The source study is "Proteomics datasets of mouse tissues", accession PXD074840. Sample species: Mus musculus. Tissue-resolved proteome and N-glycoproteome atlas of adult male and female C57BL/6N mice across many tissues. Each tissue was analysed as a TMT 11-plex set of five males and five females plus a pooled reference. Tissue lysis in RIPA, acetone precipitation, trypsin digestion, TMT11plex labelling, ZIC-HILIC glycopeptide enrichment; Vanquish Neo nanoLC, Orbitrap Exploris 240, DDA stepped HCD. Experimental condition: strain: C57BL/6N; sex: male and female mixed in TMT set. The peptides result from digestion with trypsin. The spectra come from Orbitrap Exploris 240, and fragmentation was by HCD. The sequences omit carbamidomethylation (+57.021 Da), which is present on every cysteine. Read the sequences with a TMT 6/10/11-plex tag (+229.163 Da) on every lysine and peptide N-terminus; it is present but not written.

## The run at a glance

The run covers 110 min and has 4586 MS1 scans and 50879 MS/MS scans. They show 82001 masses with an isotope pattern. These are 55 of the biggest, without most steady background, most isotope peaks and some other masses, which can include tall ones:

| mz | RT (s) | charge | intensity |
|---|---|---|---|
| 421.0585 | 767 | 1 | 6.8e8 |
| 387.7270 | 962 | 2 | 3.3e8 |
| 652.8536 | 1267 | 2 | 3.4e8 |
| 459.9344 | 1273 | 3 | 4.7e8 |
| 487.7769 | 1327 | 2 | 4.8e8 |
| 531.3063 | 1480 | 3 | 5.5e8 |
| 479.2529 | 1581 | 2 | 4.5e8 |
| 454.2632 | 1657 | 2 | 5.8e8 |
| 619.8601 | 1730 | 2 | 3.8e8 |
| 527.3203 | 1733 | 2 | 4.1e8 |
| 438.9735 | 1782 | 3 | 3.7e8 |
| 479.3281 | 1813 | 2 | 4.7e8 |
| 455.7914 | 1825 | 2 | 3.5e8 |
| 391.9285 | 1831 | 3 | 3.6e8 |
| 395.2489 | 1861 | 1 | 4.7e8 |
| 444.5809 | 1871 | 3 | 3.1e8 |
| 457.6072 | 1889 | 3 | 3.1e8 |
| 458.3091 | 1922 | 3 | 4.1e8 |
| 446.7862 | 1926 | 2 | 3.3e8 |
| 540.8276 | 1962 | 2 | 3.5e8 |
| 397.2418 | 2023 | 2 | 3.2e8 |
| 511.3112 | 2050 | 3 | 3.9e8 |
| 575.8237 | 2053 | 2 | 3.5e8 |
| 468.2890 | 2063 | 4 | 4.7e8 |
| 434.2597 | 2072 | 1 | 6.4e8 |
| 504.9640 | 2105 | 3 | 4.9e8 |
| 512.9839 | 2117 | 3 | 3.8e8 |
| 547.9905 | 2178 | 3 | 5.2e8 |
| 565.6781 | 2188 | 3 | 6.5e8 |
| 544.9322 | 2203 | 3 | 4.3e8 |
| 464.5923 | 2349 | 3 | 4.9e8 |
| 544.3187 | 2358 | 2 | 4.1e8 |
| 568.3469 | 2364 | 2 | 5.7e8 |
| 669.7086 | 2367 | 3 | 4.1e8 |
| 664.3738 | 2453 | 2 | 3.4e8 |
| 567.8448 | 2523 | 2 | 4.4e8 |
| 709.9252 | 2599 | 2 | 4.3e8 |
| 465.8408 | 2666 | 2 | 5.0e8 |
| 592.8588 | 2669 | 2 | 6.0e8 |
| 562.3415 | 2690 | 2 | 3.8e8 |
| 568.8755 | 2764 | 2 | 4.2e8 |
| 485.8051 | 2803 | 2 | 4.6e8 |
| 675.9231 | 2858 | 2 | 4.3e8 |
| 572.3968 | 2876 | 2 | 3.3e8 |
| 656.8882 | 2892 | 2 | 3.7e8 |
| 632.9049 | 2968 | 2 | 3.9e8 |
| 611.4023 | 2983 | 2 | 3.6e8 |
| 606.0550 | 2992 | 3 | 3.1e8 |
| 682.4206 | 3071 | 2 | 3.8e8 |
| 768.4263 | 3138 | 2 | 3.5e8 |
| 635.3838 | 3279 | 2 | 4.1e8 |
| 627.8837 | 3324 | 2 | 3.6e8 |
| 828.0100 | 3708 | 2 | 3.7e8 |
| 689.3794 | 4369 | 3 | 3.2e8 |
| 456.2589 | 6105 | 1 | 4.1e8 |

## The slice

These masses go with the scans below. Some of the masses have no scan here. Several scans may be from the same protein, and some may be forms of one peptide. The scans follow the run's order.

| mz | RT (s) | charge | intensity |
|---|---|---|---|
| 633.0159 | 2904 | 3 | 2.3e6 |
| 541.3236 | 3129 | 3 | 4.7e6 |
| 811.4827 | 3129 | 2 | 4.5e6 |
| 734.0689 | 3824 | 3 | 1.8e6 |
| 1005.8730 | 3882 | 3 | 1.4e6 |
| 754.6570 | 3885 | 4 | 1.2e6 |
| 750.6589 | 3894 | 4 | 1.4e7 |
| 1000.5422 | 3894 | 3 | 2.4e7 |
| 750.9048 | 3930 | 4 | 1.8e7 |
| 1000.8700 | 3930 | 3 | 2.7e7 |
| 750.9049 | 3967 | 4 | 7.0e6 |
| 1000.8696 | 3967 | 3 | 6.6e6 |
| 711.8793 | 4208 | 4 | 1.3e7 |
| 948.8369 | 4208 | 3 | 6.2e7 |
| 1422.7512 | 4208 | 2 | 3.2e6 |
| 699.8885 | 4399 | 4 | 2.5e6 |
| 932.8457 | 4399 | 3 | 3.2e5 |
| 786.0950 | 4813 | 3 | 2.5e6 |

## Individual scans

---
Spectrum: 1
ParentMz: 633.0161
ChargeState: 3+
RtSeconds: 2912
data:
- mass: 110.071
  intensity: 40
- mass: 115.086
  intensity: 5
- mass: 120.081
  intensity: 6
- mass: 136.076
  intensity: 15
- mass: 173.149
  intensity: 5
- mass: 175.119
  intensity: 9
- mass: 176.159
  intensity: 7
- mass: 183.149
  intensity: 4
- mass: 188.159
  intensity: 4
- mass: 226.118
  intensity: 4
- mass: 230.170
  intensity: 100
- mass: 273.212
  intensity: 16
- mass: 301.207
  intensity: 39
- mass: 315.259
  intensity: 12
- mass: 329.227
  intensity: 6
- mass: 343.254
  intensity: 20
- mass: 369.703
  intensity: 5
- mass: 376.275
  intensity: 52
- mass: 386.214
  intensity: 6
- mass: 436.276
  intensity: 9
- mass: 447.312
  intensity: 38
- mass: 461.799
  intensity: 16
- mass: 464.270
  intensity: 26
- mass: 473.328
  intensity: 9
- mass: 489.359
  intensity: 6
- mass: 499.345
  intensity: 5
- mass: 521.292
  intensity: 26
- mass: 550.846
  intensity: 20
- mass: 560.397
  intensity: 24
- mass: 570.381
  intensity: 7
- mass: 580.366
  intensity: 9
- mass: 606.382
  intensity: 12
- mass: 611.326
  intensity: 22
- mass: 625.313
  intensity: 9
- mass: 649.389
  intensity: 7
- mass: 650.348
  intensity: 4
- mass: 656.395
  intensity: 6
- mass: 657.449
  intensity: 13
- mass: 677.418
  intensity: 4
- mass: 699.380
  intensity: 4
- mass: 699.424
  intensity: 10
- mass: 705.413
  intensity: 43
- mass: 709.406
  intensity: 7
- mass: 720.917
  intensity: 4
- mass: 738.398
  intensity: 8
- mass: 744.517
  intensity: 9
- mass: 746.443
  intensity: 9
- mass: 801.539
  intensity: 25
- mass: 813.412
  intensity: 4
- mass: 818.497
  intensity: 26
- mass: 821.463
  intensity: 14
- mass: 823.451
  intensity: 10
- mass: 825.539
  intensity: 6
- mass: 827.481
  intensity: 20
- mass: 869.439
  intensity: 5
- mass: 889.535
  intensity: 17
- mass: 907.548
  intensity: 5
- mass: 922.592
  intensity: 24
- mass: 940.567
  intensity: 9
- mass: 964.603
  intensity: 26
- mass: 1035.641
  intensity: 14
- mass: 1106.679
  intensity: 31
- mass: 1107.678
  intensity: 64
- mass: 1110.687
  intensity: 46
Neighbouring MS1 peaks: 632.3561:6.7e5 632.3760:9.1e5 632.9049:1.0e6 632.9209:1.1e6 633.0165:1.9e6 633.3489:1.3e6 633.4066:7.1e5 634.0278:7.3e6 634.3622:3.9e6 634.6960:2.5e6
Peak labels: no assignments
Ranked matches: no peptide assigned
Part of the spectrum fits: AYGLALAK (2+, m/z 632.91): 376.275 -> y1 | 447.312 -> y2 | 464.270 -> b2 | 521.292 -> b3 | 560.397 -> y3 | 705.413 -> b5 | 744.517 -> y5 | 801.539 -> y6 | 818.497 -> b6 | 889.535 -> b7 | 964.603 -> y7

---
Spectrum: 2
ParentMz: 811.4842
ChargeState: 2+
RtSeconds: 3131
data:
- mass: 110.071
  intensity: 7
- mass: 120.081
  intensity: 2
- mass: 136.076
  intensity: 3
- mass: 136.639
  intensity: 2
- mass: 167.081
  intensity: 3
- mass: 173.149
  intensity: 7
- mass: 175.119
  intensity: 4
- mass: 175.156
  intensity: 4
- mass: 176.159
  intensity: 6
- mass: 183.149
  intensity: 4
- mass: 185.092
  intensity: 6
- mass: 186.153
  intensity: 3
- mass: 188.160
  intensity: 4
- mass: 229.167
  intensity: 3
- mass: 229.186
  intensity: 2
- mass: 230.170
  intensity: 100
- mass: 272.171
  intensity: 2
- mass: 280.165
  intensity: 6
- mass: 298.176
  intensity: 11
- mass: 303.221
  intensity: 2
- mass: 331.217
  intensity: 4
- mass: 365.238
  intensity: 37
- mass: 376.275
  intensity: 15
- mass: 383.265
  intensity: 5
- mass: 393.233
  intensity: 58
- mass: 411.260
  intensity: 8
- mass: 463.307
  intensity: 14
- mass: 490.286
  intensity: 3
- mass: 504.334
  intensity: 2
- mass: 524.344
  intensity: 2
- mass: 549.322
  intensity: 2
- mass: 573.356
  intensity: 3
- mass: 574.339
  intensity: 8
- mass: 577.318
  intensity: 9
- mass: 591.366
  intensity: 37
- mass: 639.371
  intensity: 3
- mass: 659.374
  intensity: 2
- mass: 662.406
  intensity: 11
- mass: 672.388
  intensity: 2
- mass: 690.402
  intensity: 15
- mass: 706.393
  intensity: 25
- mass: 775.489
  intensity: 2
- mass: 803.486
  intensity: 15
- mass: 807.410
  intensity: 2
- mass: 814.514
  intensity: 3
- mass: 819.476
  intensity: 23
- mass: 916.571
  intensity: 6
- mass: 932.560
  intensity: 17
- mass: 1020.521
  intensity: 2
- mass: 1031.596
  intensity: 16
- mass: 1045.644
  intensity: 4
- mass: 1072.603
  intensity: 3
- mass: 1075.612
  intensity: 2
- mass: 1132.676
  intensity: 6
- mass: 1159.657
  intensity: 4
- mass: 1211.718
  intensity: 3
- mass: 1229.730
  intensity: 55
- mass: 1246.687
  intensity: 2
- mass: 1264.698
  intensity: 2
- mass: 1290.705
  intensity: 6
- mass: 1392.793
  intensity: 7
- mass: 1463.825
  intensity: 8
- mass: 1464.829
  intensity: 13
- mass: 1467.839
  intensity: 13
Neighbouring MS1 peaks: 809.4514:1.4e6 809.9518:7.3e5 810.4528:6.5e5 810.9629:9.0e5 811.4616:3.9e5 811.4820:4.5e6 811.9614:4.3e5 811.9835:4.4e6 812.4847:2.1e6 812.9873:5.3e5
Peak labels: 376.275 -> y1 +K | 463.307 -> y2 +S | 591.366 -> y3 +Q | 706.393 -> y4 +D | 819.476 -> y5 +I | 932.560 -> y6 +I | 1045.644 -> y7 +I | 1132.676 -> y8 +S | 1229.730 -> y9 +P | 393.233 -> b1 +Y | 490.286 -> b2 +P | 577.318 -> b3 +S | 690.402 -> b4 +I | 803.486 -> b5 +I | 916.571 -> b6 +I | 1031.596 -> b7 +D | 1159.657 -> b8 +Q | 1246.687 -> b9 +S | 573.356 -> y3-H2O | 574.339 -> y3-NH3 | 1211.718 -> y9-H2O | 672.388 -> b4-H2O | 365.238 -> a1 | 549.322 -> a3 | 662.406 -> a4 | 775.489 -> a5 | 167.081 -> int. PS-H2O | 185.092 -> int. PS | 280.165 -> int. PSI-H2O | 298.176 -> int. PSI | 411.260 -> int. PSII | 524.344 -> int. PSIII | 639.371 -> int. PSIIID | 136.076 -> Y immonium | 230.170 -> tag ion
Ranked matches:
#1 YPSIIIDQSK (0.99)
From: UDP-glucuronosyltransferase 2A3 (Ugt2a3, Q8BWQ1)
Another precursor seems to contribute: TPYTDVNIVTIR (2+, m/z 810.96): 175.119 -> y1 | 807.410 -> b5 | 814.514 -> y7 | 1020.521 -> b7 | 1290.705 -> y11

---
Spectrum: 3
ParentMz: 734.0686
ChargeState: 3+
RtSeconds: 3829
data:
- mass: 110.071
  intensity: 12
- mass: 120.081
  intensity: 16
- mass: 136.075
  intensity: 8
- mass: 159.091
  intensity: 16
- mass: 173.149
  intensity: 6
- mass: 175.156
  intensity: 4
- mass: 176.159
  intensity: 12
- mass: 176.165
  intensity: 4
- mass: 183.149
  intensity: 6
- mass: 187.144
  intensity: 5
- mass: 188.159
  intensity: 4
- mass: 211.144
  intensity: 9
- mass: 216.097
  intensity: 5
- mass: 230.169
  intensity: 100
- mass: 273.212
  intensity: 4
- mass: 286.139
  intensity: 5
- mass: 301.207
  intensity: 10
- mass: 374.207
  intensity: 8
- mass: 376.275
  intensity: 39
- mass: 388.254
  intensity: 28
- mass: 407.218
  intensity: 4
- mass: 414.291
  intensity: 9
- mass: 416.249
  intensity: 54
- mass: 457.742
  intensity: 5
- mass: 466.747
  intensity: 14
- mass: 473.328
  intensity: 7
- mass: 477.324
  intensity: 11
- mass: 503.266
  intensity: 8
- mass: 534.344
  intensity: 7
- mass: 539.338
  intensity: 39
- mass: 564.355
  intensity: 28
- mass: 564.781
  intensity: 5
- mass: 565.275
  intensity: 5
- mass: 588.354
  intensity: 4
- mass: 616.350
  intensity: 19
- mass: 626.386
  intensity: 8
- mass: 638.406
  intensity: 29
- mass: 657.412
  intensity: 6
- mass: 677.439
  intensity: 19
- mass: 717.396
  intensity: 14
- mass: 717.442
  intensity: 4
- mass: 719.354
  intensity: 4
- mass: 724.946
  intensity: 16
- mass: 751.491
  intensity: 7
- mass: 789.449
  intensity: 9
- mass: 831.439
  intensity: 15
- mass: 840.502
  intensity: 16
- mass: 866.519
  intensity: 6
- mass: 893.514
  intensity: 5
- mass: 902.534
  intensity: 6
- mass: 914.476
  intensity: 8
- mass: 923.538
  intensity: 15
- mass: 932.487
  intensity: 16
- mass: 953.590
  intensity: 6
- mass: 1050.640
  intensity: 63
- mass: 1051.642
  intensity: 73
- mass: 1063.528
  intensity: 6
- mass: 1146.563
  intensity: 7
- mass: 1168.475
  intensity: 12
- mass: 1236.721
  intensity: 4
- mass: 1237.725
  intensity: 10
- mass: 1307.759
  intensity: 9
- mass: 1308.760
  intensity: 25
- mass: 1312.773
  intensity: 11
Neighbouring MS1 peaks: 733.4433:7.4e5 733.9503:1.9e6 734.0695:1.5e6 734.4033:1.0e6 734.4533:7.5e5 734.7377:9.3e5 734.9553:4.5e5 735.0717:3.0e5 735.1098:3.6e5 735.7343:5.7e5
Peak labels: 376.275 -> y1 +K | 539.338 -> y2 +Y | 638.406 -> y3 +V | 751.491 -> y4 +I | 866.519 -> y5 +D | 923.538 -> y6 +G | 503.266 -> b3 +GDT | 616.350 -> b4 +I | 717.396 -> b5 +T | 831.439 -> b6 +N | 932.487 -> b7 +T | 1063.528 -> b8 +M | 914.476 -> b7-H2O | 1146.563 -> b9-H2O | 588.354 -> a4 | 286.139 -> int. LGD | 136.075 -> Y immonium | 230.169 -> tag ion
Ranked matches:
#1 GDTITNTMTLGDIVYK (0.99)
From: Fatty acid-binding protein, liver (Fabp1, P12710)

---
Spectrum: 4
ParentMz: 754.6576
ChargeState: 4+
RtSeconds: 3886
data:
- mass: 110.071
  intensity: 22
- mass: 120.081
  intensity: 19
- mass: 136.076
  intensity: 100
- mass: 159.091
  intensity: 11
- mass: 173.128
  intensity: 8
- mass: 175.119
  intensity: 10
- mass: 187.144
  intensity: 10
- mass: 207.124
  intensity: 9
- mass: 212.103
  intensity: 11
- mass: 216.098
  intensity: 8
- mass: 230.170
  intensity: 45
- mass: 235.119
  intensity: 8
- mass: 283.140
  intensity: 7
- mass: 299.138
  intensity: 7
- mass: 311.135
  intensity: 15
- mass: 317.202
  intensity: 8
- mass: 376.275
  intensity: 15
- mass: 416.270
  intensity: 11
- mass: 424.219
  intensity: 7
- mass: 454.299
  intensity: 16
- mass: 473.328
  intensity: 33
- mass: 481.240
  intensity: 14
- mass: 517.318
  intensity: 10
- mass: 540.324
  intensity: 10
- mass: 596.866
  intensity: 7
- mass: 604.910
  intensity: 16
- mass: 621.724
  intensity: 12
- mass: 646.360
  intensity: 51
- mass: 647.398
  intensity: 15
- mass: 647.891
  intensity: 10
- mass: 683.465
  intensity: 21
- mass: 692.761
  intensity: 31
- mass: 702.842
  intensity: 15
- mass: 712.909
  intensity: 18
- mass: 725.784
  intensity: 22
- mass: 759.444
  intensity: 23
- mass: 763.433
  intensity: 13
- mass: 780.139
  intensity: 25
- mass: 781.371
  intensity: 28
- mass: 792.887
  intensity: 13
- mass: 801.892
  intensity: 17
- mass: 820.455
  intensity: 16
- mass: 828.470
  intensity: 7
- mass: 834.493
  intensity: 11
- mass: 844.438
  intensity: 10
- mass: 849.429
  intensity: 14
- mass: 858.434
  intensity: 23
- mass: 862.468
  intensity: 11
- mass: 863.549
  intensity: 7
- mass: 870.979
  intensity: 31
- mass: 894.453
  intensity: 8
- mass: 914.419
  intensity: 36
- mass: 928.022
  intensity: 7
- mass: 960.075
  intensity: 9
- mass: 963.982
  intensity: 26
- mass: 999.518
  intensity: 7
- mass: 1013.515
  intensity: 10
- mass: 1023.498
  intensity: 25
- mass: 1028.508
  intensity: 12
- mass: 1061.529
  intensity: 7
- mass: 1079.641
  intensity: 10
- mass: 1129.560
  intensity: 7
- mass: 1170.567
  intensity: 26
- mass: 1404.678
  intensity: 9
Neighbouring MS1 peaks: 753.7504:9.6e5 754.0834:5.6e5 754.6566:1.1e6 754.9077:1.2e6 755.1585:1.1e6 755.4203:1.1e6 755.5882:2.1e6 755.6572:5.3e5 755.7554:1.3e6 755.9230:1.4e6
Peak labels: 175.119 -> y1 +R | 454.299 -> y5++ | 1079.641 -> y7 +GD | 540.324 -> y7++ | 596.866 -> y8++ +L | 317.202 -> b1 +S | 416.270 -> b2 +V | 517.318 -> b3 +T | 646.360 -> b4 +E | 759.444 -> b5 +L | 1028.508 -> b8-NH3 | 1129.560 -> b9-NH3 | 136.076 -> Y immonium | 230.170 -> tag ion
Ranked matches:
#1 SVTELNGDTITNTM(+15.99)TLGDIVYKR (0.90)
From: Fatty acid-binding protein, liver (Fabp1, P12710)
Another precursor seems to contribute: SYWDLEFPHPTLPNVYYVGGVHCKPAKPLPK (6+, m/z 755.25): 376.275 -> y1 | 473.328 -> y2 | 683.465 -> y4 | 781.371 -> b4 | 894.453 -> b5 | 1023.498 -> b6 | 1170.567 -> b7 | 1404.678 -> b9

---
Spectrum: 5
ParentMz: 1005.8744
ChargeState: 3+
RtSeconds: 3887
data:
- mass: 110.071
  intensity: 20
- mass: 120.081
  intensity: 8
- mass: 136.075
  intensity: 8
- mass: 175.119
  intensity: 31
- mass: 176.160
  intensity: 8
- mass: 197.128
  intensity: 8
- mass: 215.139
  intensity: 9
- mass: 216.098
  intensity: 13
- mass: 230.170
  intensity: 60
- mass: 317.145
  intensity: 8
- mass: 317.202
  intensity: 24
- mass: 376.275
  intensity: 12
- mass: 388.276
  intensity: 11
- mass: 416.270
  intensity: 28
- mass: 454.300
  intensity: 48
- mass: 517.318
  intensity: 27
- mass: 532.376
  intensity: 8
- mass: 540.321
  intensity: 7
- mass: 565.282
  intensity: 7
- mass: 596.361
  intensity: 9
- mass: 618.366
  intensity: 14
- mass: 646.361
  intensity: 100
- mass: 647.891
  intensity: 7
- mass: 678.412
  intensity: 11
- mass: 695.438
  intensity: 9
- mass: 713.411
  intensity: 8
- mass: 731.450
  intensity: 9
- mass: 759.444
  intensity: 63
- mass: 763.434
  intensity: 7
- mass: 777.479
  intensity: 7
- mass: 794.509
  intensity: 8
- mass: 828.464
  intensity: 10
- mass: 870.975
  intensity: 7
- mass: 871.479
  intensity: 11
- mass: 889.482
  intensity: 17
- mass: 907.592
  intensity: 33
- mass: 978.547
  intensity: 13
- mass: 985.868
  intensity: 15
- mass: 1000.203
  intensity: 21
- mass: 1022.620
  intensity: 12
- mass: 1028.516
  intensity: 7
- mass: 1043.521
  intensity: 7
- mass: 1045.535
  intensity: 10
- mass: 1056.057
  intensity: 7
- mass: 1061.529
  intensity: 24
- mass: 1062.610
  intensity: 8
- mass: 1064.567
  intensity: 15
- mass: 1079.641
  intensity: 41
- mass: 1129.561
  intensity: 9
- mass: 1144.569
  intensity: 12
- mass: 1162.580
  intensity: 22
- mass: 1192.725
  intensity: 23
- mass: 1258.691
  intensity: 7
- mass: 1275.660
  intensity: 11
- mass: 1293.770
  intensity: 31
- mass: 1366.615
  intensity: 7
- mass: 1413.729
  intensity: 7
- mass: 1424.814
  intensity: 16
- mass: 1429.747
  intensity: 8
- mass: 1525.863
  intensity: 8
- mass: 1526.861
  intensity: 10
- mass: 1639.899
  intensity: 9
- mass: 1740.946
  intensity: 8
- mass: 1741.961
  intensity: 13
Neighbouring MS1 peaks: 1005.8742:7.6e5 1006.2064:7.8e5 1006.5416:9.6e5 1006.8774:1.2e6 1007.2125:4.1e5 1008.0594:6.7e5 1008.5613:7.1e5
Same neutral mass as scan 4, in a different charge state and at about the same time. Recurring here: that scan's b2, b3, b4, b5, y1, y5++, y7 and y7++.
Peak labels: 175.119 -> y1 +R | 532.376 -> y2 +K | 695.438 -> y3 +Y | 794.509 -> y4 +V | 907.592 -> y5 +I | 454.300 -> y5++ | 1022.620 -> y6 +D | 1079.641 -> y7 +G | 540.321 -> y7++ | 1192.725 -> y8 +L | 1293.770 -> y9 +T | 317.202 -> b1 +S | 416.270 -> b2 +V | 517.318 -> b3 +T | 646.361 -> b4 +E | 759.444 -> b5 +L | 1045.535 -> b8 +NGD | 678.412 -> y3-NH3 | 777.479 -> y4-NH3 | 1062.610 -> y7-NH3 | 1028.516 -> b8-NH3 | 1129.561 -> b9-NH3 | 388.276 -> a2 | 618.366 -> a4 | 731.450 -> a5 | 1000.203 -> precursor-NH3+++ | 197.128 -> int. TI-H2O | 215.139 -> int. TI | 216.098 -> int. TN | 317.145 -> int. TNT | 136.075 -> Y immonium | 230.170 -> tag ion
Ranked matches:
#1 SVTELNGDTITNTM(+15.99)TLGDIVYKR (0.99)
From: Fatty acid-binding protein, liver (Fabp1, P12710)

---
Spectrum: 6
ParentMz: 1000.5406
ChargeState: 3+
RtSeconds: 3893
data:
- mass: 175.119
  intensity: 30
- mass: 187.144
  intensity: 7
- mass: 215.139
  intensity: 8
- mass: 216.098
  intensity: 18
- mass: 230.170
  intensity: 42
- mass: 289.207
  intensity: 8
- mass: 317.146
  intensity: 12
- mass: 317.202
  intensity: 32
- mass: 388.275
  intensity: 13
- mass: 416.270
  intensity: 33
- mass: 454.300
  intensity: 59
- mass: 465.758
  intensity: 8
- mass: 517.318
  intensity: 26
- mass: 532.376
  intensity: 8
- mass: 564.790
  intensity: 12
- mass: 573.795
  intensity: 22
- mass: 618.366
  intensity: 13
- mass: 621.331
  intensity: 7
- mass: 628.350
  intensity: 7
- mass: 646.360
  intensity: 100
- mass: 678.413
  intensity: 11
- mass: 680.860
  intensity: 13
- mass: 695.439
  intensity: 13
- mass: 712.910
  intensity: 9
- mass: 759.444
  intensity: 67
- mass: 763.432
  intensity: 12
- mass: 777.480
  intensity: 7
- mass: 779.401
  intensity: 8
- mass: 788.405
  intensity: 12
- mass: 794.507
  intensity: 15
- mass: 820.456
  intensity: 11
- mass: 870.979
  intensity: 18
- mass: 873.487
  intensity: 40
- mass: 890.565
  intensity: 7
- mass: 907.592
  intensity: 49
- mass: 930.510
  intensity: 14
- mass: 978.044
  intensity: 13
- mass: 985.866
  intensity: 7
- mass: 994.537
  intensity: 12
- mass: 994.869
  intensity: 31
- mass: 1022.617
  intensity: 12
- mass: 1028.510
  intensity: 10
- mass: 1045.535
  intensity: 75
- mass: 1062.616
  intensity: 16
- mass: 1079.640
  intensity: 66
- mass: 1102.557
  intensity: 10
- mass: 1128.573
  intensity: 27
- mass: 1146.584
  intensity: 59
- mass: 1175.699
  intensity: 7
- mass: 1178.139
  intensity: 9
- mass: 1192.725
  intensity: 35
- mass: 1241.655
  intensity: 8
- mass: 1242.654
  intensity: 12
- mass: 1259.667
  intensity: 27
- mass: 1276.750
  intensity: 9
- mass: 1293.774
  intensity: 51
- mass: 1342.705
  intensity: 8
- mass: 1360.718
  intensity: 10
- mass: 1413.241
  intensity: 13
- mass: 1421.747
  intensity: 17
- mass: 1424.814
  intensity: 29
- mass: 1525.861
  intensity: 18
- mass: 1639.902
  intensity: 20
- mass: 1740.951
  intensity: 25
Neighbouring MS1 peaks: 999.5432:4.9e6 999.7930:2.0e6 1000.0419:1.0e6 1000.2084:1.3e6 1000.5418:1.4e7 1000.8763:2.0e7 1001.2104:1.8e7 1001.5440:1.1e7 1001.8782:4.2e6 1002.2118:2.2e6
Relative to scan 4, the neutral mass is about 16.00 Da lighter. The peaks in common include scan 4's b1, b2, b3, b4, b5, y1, y5++ and y7.
Peak labels: 175.119 -> y1 +R | 532.376 -> y2 +K | 695.439 -> y3 +Y | 794.507 -> y4 +V | 907.592 -> y5 +I | 454.300 -> y5++ | 1022.617 -> y6 +D | 1079.640 -> y7 +G | 1192.725 -> y8 +L | 1293.774 -> y9 +T | 1424.814 -> y10 +M | 712.910 -> y10++ | 1525.861 -> y11 +T | 763.432 -> y11++ | 1639.902 -> y12 +N | 820.456 -> y12++ | 1740.951 -> y13 +T | 870.979 -> y13++ | 978.044 -> y15++ +TI | 317.202 -> b1 +S | 416.270 -> b2 +V | 517.318 -> b3 +T | 646.360 -> b4 +E | 759.444 -> b5 +L | 873.487 -> b6 +N | 930.510 -> b7 +G | 1045.535 -> b8 +D | 1146.584 -> b9 +T | 1259.667 -> b10 +I | 1360.718 -> b11 +T | 1413.241 -> b22++ | 678.413 -> y3-NH3 | 777.480 -> y4-NH3 | 890.565 -> y5-NH3 | 1062.616 -> y7-NH3 | 1175.699 -> y8-NH3 | 1276.750 -> y9-NH3 | 628.350 -> b4-H2O | 1028.510 -> b8-NH3 | 1128.573 -> b9-H2O | 1241.655 -> b10-H2O | 1342.705 -> b11-H2O | 289.207 -> a1 | 388.275 -> a2 | 618.366 -> a4 | 994.537 -> precursor-H2O+++ | 994.869 -> precursor-NH3+++ | 187.144 -> int. TI-CO | 215.139 -> int. TI | 216.098 -> int. TN | 317.146 -> int. TNT | 230.170 -> tag ion | 1242.654 -> b10-H2O iso1
Ranked matches:
#1 SVTELNGDTITNTMTLGDIVYKR (0.99)
From: Fatty acid-binding protein, liver (Fabp1, P12710)

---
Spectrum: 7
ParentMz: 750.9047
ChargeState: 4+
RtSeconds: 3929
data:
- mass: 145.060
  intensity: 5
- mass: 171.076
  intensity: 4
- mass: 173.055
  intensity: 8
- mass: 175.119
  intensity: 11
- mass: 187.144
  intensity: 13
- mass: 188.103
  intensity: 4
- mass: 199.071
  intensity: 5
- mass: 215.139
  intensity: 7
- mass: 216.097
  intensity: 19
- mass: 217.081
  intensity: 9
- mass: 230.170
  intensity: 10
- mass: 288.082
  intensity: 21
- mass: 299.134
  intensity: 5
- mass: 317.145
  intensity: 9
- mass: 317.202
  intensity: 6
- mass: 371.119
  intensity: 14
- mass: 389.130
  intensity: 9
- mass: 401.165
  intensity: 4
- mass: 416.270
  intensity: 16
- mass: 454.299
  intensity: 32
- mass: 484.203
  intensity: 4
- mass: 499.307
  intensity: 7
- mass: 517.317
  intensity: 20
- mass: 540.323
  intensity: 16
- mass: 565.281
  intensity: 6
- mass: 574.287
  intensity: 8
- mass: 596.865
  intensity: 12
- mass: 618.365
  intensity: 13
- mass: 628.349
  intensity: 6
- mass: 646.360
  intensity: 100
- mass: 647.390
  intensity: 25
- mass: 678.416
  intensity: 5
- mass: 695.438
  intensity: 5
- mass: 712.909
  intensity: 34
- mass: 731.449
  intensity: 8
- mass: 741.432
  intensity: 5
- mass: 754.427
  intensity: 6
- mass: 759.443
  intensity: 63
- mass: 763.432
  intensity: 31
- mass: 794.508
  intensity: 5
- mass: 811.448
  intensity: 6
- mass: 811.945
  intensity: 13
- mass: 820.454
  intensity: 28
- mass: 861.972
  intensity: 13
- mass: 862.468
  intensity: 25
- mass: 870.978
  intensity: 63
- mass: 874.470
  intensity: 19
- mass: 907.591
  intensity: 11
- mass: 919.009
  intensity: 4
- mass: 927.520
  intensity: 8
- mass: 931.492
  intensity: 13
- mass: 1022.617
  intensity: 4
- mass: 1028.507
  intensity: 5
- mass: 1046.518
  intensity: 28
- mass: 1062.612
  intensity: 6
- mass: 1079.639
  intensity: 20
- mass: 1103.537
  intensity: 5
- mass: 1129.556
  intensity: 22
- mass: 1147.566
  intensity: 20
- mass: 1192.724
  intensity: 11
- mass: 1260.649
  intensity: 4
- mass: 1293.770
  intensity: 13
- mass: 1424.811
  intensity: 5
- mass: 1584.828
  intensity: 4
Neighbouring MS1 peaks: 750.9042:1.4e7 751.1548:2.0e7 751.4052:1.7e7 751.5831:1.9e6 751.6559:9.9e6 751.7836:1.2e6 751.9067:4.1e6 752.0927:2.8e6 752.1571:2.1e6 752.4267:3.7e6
Relative to scan 6, this peptide measures about 0.99 Da heavier. Recurring here: scan 6's y7, y8, y9, y10, y10++, y11++, y12++ and y13++. Moved by the same mass: that scan's b6 to 874.470, b7 to 931.492, b8 to 1046.518, b9 to 1147.566, b10 to 1260.649.
Peak labels: 175.119 -> y1 +R | 695.438 -> y3 +YK | 794.508 -> y4 +V | 907.591 -> y5 +I | 454.299 -> y5++ | 1022.617 -> y6 +D | 1079.639 -> y7 +G | 540.323 -> y7++ | 1192.724 -> y8 +L | 596.865 -> y8++ | 1293.770 -> y9 +T | 647.390 -> y9++ | 1424.811 -> y10 +M | 712.909 -> y10++ | 763.432 -> y11++ +T | 820.454 -> y12++ +N | 870.978 -> y13++ +T | 927.520 -> y14++ +I | 317.202 -> b1 +S | 416.270 -> b2 +V | 517.317 -> b3 +T | 646.360 -> b4 +E | 759.443 -> b5 +L | 874.470 -> b6 +N(+0.98) | 931.492 -> b7 +G | 1046.518 -> b8 +D | 1147.566 -> b9 +T | 1260.649 -> b10 +I | 678.416 -> y3-NH3 | 1062.612 -> y7-NH3 | 754.427 -> y11-H2O++ | 811.448 -> y12-H2O++ | 811.945 -> y12-NH3++ | 861.972 -> y13-H2O++ | 862.468 -> y13-NH3++ | 919.009 -> y14-NH3++ | 499.307 -> b3-H2O | 628.349 -> b4-H2O | 741.432 -> b5-H2O | 1028.507 -> b8-H2O | 1129.556 -> b9-H2O | 618.365 -> a4 | 731.449 -> a5 | 145.060 -> int. N(+0.98)G-CO | 173.055 -> int. N(+0.98)G | 187.144 -> int. TI-CO | 188.103 -> int. TN-CO | 199.071 -> int. DT-H2O | 215.139 -> int. TI | 216.097 -> int. TN | 217.081 -> int. DT | 288.082 -> int. N(+0.98)GD | 299.134 -> int. TNT-H2O | 317.145 -> int. TNT | 389.130 -> int. N(+0.98)GDT | 401.165 -> int. LN(+0.98)GD | 230.170 -> tag ion
Ranked matches:
#1 SVTELN(+0.98)GDTITNTMTLGDIVYKR (0.99)
From: Fatty acid-binding protein, liver (Fabp1, P12710)

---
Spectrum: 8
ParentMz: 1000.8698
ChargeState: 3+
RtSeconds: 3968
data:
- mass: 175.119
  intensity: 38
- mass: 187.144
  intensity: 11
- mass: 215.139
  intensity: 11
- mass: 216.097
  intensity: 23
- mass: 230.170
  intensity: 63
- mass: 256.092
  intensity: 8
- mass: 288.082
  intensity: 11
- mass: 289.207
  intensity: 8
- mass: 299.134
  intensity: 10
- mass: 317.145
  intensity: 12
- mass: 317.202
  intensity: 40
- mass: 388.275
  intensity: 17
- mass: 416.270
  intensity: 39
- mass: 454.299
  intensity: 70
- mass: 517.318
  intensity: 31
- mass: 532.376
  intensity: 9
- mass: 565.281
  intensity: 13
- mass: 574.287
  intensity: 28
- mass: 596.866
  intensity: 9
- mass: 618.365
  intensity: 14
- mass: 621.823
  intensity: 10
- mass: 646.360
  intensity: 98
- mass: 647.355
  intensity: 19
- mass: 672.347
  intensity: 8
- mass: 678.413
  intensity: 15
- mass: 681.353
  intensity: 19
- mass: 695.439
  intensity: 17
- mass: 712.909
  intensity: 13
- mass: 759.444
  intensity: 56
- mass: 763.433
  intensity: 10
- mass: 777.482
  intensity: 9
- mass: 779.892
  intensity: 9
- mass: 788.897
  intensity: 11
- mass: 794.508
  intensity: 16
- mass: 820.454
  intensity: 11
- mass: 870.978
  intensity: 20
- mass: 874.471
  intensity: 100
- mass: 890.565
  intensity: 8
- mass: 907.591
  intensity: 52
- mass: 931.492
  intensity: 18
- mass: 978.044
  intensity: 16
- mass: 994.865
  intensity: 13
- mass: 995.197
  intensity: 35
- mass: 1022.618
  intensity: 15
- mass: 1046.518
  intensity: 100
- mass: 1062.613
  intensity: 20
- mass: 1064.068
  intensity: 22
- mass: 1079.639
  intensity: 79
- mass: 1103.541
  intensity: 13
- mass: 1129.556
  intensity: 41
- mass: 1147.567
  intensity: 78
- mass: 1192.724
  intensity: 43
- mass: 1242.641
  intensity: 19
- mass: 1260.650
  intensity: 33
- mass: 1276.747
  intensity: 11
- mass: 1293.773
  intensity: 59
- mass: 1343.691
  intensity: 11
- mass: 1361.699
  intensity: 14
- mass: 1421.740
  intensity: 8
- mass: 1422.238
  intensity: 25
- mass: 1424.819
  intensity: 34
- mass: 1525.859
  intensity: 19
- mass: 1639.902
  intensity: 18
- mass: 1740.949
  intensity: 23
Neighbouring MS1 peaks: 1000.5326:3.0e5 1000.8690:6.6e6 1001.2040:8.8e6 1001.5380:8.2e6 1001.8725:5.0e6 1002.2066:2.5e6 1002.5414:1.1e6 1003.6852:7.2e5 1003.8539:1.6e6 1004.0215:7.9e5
The same neutral mass as scan 7, in a different charge state. The peaks in common include that scan's y8, y8++, y9, y10, y10++, y11++, y12++ and y13++.
Peak labels: 175.119 -> y1 +R | 532.376 -> y2 +K | 695.439 -> y3 +Y | 794.508 -> y4 +V | 907.591 -> y5 +I | 454.299 -> y5++ | 1022.618 -> y6 +D | 1079.639 -> y7 +G | 1192.724 -> y8 +L | 596.866 -> y8++ | 1293.773 -> y9 +T | 1424.819 -> y10 +M | 712.909 -> y10++ | 1525.859 -> y11 +T | 763.433 -> y11++ | 1639.902 -> y12 +N | 820.454 -> y12++ | 1740.949 -> y13 +T | 870.978 -> y13++ | 978.044 -> y15++ +TI | 1064.068 -> y17++ +GD | 1242.641 -> y20++ +ELN(+0.98) | 317.202 -> b1 +S | 416.270 -> b2 +V | 517.318 -> b3 +T | 646.360 -> b4 +E | 759.444 -> b5 +L | 874.471 -> b6 +N(+0.98) | 931.492 -> b7 +G | 1046.518 -> b8 +D | 1147.567 -> b9 +T | 1260.650 -> b10 +I | 1361.699 -> b11 +T | 678.413 -> y3-NH3 | 777.482 -> y4-NH3 | 890.565 -> y5-NH3 | 1062.613 -> y7-NH3 | 1276.747 -> y9-NH3 | 1129.556 -> b9-H2O | 1343.691 -> b11-H2O | 289.207 -> a1 | 388.275 -> a2 | 618.365 -> a4 | 994.865 -> precursor-H2O+++ | 995.197 -> precursor-NH3+++ | 187.144 -> int. TI-CO | 215.139 -> int. TI | 216.097 -> int. TN | 288.082 -> int. N(+0.98)GD | 299.134 -> int. TNT-H2O | 317.145 -> int. TNT | 230.170 -> tag ion
Ranked matches:
#1 SVTELN(+0.98)GDTITNTMTLGDIVYKR (0.99)
From: Fatty acid-binding protein, liver (Fabp1, P12710)

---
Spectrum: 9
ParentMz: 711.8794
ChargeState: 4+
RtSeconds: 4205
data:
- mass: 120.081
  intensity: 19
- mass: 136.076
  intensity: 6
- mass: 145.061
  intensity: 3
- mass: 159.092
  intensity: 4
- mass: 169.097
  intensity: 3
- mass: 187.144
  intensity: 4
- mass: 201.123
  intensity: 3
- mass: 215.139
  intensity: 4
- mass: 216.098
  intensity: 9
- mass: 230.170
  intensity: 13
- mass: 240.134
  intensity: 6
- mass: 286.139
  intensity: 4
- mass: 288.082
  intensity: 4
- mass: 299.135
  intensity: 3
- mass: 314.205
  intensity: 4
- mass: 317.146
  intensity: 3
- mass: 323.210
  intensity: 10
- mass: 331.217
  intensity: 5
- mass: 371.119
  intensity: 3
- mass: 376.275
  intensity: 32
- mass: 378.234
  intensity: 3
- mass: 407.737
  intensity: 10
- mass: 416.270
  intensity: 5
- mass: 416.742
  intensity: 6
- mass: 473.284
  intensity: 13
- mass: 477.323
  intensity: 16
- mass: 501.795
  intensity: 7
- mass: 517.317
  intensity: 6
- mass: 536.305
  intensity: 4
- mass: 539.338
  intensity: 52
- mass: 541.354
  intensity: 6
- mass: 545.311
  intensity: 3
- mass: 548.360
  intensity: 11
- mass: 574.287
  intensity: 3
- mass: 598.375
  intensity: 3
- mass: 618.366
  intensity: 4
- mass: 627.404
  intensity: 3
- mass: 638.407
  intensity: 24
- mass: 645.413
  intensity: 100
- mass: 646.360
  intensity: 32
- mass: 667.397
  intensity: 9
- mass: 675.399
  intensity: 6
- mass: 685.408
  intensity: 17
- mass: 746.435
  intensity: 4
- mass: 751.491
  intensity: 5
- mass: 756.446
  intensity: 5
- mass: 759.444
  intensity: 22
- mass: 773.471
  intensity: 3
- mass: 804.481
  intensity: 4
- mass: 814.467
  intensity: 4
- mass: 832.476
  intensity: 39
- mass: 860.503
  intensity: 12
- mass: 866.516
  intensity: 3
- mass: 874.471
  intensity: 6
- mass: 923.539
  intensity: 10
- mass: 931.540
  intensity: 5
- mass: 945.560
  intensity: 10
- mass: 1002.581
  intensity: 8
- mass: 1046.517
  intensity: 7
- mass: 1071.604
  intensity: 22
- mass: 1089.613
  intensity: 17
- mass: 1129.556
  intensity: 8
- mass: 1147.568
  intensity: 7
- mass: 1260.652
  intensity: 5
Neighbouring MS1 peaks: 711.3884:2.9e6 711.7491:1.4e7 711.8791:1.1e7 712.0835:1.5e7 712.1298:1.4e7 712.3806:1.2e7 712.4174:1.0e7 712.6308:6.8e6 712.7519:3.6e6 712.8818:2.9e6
Compared with scan 8, the neutral mass is about 156.10 Da lighter. Recurring here: that scan's b2, b3, b4, b5, b6, b8, b9 and b10. Shifted by that mass: scan 8's y2 to 376.275 (y1 here), y3 to 539.338 (y2 here), y4 to 638.407 (y3 here), y5 to 751.491 (y4 here), y6 to 866.516 (y5 here).
Peak labels: 376.275 -> y1 +K | 539.338 -> y2 +Y | 638.407 -> y3 +V | 751.491 -> y4 +I | 866.516 -> y5 +D | 923.539 -> y6 +G | 416.270 -> b2 +SV | 517.317 -> b3 +T | 646.360 -> b4 +E | 759.444 -> b5 +L | 874.471 -> b6 +N(+0.98) | 1046.517 -> b8 +GD | 1147.568 -> b9 +T | 1260.652 -> b10 +I | 1129.556 -> b9-H2O | 618.366 -> a4 | 286.139 -> int. LN(+0.98)G | 288.082 -> int. N(+0.98)GD | 299.135 -> int. TNT-H2O | 317.146 -> int. TNT | 136.076 -> Y immonium | 230.170 -> tag ion
Ranked matches:
#1 SVTELN(+0.98)GDTITNTMTLGDIVYK (0.99)
From: Fatty acid-binding protein, liver (Fabp1, P12710)

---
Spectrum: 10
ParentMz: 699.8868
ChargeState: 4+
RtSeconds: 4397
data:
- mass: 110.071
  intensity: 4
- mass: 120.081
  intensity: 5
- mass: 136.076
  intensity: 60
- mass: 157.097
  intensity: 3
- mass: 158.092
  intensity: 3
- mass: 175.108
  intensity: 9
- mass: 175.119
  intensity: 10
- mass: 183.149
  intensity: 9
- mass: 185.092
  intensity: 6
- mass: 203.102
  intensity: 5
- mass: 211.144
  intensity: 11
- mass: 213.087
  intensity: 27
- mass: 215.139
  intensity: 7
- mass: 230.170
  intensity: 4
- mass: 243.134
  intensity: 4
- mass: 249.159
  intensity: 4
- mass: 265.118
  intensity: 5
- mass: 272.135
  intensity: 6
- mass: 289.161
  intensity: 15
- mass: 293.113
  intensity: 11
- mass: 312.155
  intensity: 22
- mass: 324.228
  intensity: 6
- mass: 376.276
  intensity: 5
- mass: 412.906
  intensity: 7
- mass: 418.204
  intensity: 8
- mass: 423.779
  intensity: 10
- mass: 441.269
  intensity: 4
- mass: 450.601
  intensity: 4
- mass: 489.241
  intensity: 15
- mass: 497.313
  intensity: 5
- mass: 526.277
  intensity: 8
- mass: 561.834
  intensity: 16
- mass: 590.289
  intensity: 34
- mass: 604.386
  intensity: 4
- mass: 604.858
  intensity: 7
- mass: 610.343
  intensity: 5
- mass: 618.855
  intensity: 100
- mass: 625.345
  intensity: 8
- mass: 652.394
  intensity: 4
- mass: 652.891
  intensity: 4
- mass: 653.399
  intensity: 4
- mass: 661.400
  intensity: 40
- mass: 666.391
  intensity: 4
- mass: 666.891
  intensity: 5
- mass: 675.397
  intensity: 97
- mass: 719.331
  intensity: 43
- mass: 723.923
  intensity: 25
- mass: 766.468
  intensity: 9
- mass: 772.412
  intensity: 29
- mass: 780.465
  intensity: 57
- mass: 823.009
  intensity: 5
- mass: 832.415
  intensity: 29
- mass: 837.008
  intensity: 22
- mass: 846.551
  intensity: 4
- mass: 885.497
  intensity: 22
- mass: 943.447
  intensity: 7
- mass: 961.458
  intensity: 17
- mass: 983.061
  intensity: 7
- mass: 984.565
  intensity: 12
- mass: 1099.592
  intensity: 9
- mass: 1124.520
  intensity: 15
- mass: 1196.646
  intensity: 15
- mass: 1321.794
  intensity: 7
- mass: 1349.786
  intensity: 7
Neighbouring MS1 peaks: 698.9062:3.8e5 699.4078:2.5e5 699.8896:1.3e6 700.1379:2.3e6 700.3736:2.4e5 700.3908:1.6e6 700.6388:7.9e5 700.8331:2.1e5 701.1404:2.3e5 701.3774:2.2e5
Peak labels: 175.119 -> y1 +R | 289.161 -> y2 +N | 418.204 -> y3 +E | 489.241 -> y4 +A | 590.289 -> y5 +T | 719.331 -> y6 +E | 832.415 -> y7 +I | 961.458 -> y8 +E | 1124.520 -> y9 +Y | 846.551 -> b5 | 423.779 -> b5++ | 497.313 -> b6++ +F | 561.834 -> b7++ +E | 618.855 -> b8++ +N | 412.906 -> b8+++ | 1349.786 -> b9 +I | 675.397 -> b9++ | 450.601 -> b9+++ | 723.923 -> b10++ +P | 780.465 -> b11++ +L | 837.008 -> b12++ +L | 983.061 -> b14++ +YE | 158.092 -> y1-NH3 | 272.135 -> y2-NH3 | 943.447 -> y8-H2O | 610.343 -> b8-NH3++ | 666.391 -> b9-H2O++ | 666.891 -> b9-NH3++ | 1321.794 -> a9 | 183.149 -> int. IP-CO | 211.144 -> int. IP | 215.139 -> int. EI-CO | 243.134 -> int. EI | 265.118 -> int. YE-CO | 293.113 -> int. YE | 324.228 -> int. IPL | 110.071 -> H immonium | 120.081 -> F immonium | 136.076 -> Y immonium | 230.170 -> tag ion
Ranked matches:
#1 RIPLHFENIPLLYEIETAENR (0.99)
From: UDP-glucuronosyltransferase 2A3 (Ugt2a3, Q8BWQ1)

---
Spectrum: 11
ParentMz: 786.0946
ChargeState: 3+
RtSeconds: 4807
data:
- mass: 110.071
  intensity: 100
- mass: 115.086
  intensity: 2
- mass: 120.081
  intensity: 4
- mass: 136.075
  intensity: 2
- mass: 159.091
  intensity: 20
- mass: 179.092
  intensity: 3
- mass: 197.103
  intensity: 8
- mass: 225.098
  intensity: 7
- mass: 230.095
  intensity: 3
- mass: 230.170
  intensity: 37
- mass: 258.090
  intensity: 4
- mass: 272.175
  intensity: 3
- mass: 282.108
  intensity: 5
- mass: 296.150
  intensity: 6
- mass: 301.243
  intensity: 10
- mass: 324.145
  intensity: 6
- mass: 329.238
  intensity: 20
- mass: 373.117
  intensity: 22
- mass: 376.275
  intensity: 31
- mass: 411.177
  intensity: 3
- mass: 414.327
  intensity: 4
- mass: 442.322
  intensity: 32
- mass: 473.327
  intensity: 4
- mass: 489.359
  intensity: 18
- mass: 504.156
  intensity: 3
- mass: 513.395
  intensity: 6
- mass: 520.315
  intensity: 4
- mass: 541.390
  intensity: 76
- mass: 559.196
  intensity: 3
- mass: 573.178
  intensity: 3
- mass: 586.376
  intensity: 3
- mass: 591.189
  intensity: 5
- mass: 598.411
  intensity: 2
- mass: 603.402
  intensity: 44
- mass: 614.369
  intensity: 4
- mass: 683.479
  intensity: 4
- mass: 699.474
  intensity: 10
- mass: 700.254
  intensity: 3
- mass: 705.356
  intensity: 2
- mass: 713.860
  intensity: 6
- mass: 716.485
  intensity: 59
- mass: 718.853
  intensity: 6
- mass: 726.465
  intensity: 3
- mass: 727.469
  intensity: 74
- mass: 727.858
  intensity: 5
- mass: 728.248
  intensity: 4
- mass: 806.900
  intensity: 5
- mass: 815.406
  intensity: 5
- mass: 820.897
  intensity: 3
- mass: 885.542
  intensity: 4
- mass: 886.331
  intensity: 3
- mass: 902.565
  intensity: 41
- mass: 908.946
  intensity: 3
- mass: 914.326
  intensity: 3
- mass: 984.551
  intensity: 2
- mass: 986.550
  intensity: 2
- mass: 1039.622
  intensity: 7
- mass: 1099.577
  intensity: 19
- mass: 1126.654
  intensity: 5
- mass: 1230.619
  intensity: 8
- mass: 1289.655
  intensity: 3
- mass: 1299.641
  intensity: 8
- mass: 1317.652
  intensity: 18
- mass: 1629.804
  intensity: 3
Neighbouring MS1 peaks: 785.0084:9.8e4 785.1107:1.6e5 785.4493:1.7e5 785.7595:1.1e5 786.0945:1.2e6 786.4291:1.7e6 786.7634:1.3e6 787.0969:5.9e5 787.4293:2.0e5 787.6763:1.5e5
Peak labels: 376.275 -> y1 +K | 489.359 -> y2 +L | 603.402 -> y3 +N | 716.485 -> y4 +L | 902.565 -> y5 +W | 1039.622 -> y6 +H | 520.315 -> y6++ | 1126.654 -> y7 +S | 1629.804 -> y11 | 815.406 -> y11++ | 329.238 -> b1 +V | 442.322 -> b2 +L | 541.390 -> b3 +V | 727.469 -> b4 +W | 984.551 -> b6 +PC | 1099.577 -> b7 +D | 1230.619 -> b8 +M | 1317.652 -> b9 +S | 727.858 -> b10++ +H | 820.897 -> b11++ +W | 586.376 -> y3-NH3 | 885.542 -> y5-NH3 | 806.900 -> y11-NH3++ | 1299.641 -> b9-H2O | 718.853 -> b10-H2O++ | 301.243 -> a1 | 414.327 -> a2 | 513.395 -> a3 | 699.474 -> a4 | 1289.655 -> a9 | 197.103 -> int. SH-CO | 225.098 -> int. SH | 230.095 -> int. PC-CO | 258.090 -> int. PC | 296.150 -> int. HW-CO | 324.145 -> int. HW | 373.117 -> int. PCD | 411.177 -> int. SHW | 504.156 -> int. PCDM | 559.196 -> int. WPCD | 591.189 -> int. PCDMS | 728.248 -> int. PCDMSH | 110.071 -> H immonium | 159.091 -> W immonium | 230.170 -> tag ion
Ranked matches:
#1 VLVWPCDMSHWLNLK (0.99)
From: UDP-glucuronosyltransferase 2A3 (Ugt2a3, Q8BWQ1)

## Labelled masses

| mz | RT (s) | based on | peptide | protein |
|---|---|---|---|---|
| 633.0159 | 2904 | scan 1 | no label | - |
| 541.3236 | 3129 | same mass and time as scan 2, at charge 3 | YPSIIIDQSK | Ugt2a3 |
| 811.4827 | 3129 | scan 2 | YPSIIIDQSK | Ugt2a3 |
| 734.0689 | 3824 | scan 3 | GDTITNTMTLGDIVYK | Fabp1 |
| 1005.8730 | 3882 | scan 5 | SVTELNGDTITNTM(+15.99)TLGDIVYKR | Fabp1 |
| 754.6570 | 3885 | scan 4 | SVTELNGDTITNTM(+15.99)TLGDIVYKR | Fabp1 |
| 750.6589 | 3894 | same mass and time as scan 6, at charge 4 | SVTELNGDTITNTMTLGDIVYKR | Fabp1 |
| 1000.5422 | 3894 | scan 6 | SVTELNGDTITNTMTLGDIVYKR | Fabp1 |
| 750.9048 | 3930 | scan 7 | SVTELN(+0.98)GDTITNTMTLGDIVYKR | Fabp1 |
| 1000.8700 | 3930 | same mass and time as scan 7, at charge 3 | SVTELN(+0.98)GDTITNTMTLGDIVYKR | Fabp1 |
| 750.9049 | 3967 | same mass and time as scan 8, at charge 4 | SVTELN(+0.98)GDTITNTMTLGDIVYKR | Fabp1 |
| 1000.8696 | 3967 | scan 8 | SVTELN(+0.98)GDTITNTMTLGDIVYKR | Fabp1 |
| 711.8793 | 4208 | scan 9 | SVTELN(+0.98)GDTITNTMTLGDIVYK | Fabp1 |
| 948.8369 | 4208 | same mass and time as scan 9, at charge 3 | SVTELN(+0.98)GDTITNTMTLGDIVYK | Fabp1 |
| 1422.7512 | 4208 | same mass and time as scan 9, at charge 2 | SVTELN(+0.98)GDTITNTMTLGDIVYK | Fabp1 |
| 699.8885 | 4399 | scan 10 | RIPLHFENIPLLYEIETAENR | Ugt2a3 |
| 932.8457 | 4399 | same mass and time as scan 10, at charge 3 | RIPLHFENIPLLYEIETAENR | Ugt2a3 |
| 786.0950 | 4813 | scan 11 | VLVWPCDMSHWLNLK | Ugt2a3 |

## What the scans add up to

- Scans 2, 10 and 11: 3 peptides of UDP-glucuronosyltransferase 2A3 (Ugt2a3, Q8BWQ1). These scans cover residues 26-40 and 58-88 of its 534 residues.
- Scans 3, 4, 5, 6, 7, 8 and 9: 3 peptides of Fatty acid-binding protein, liver (Fabp1, P12710). These scans cover residues 100-122 of its 127 residues.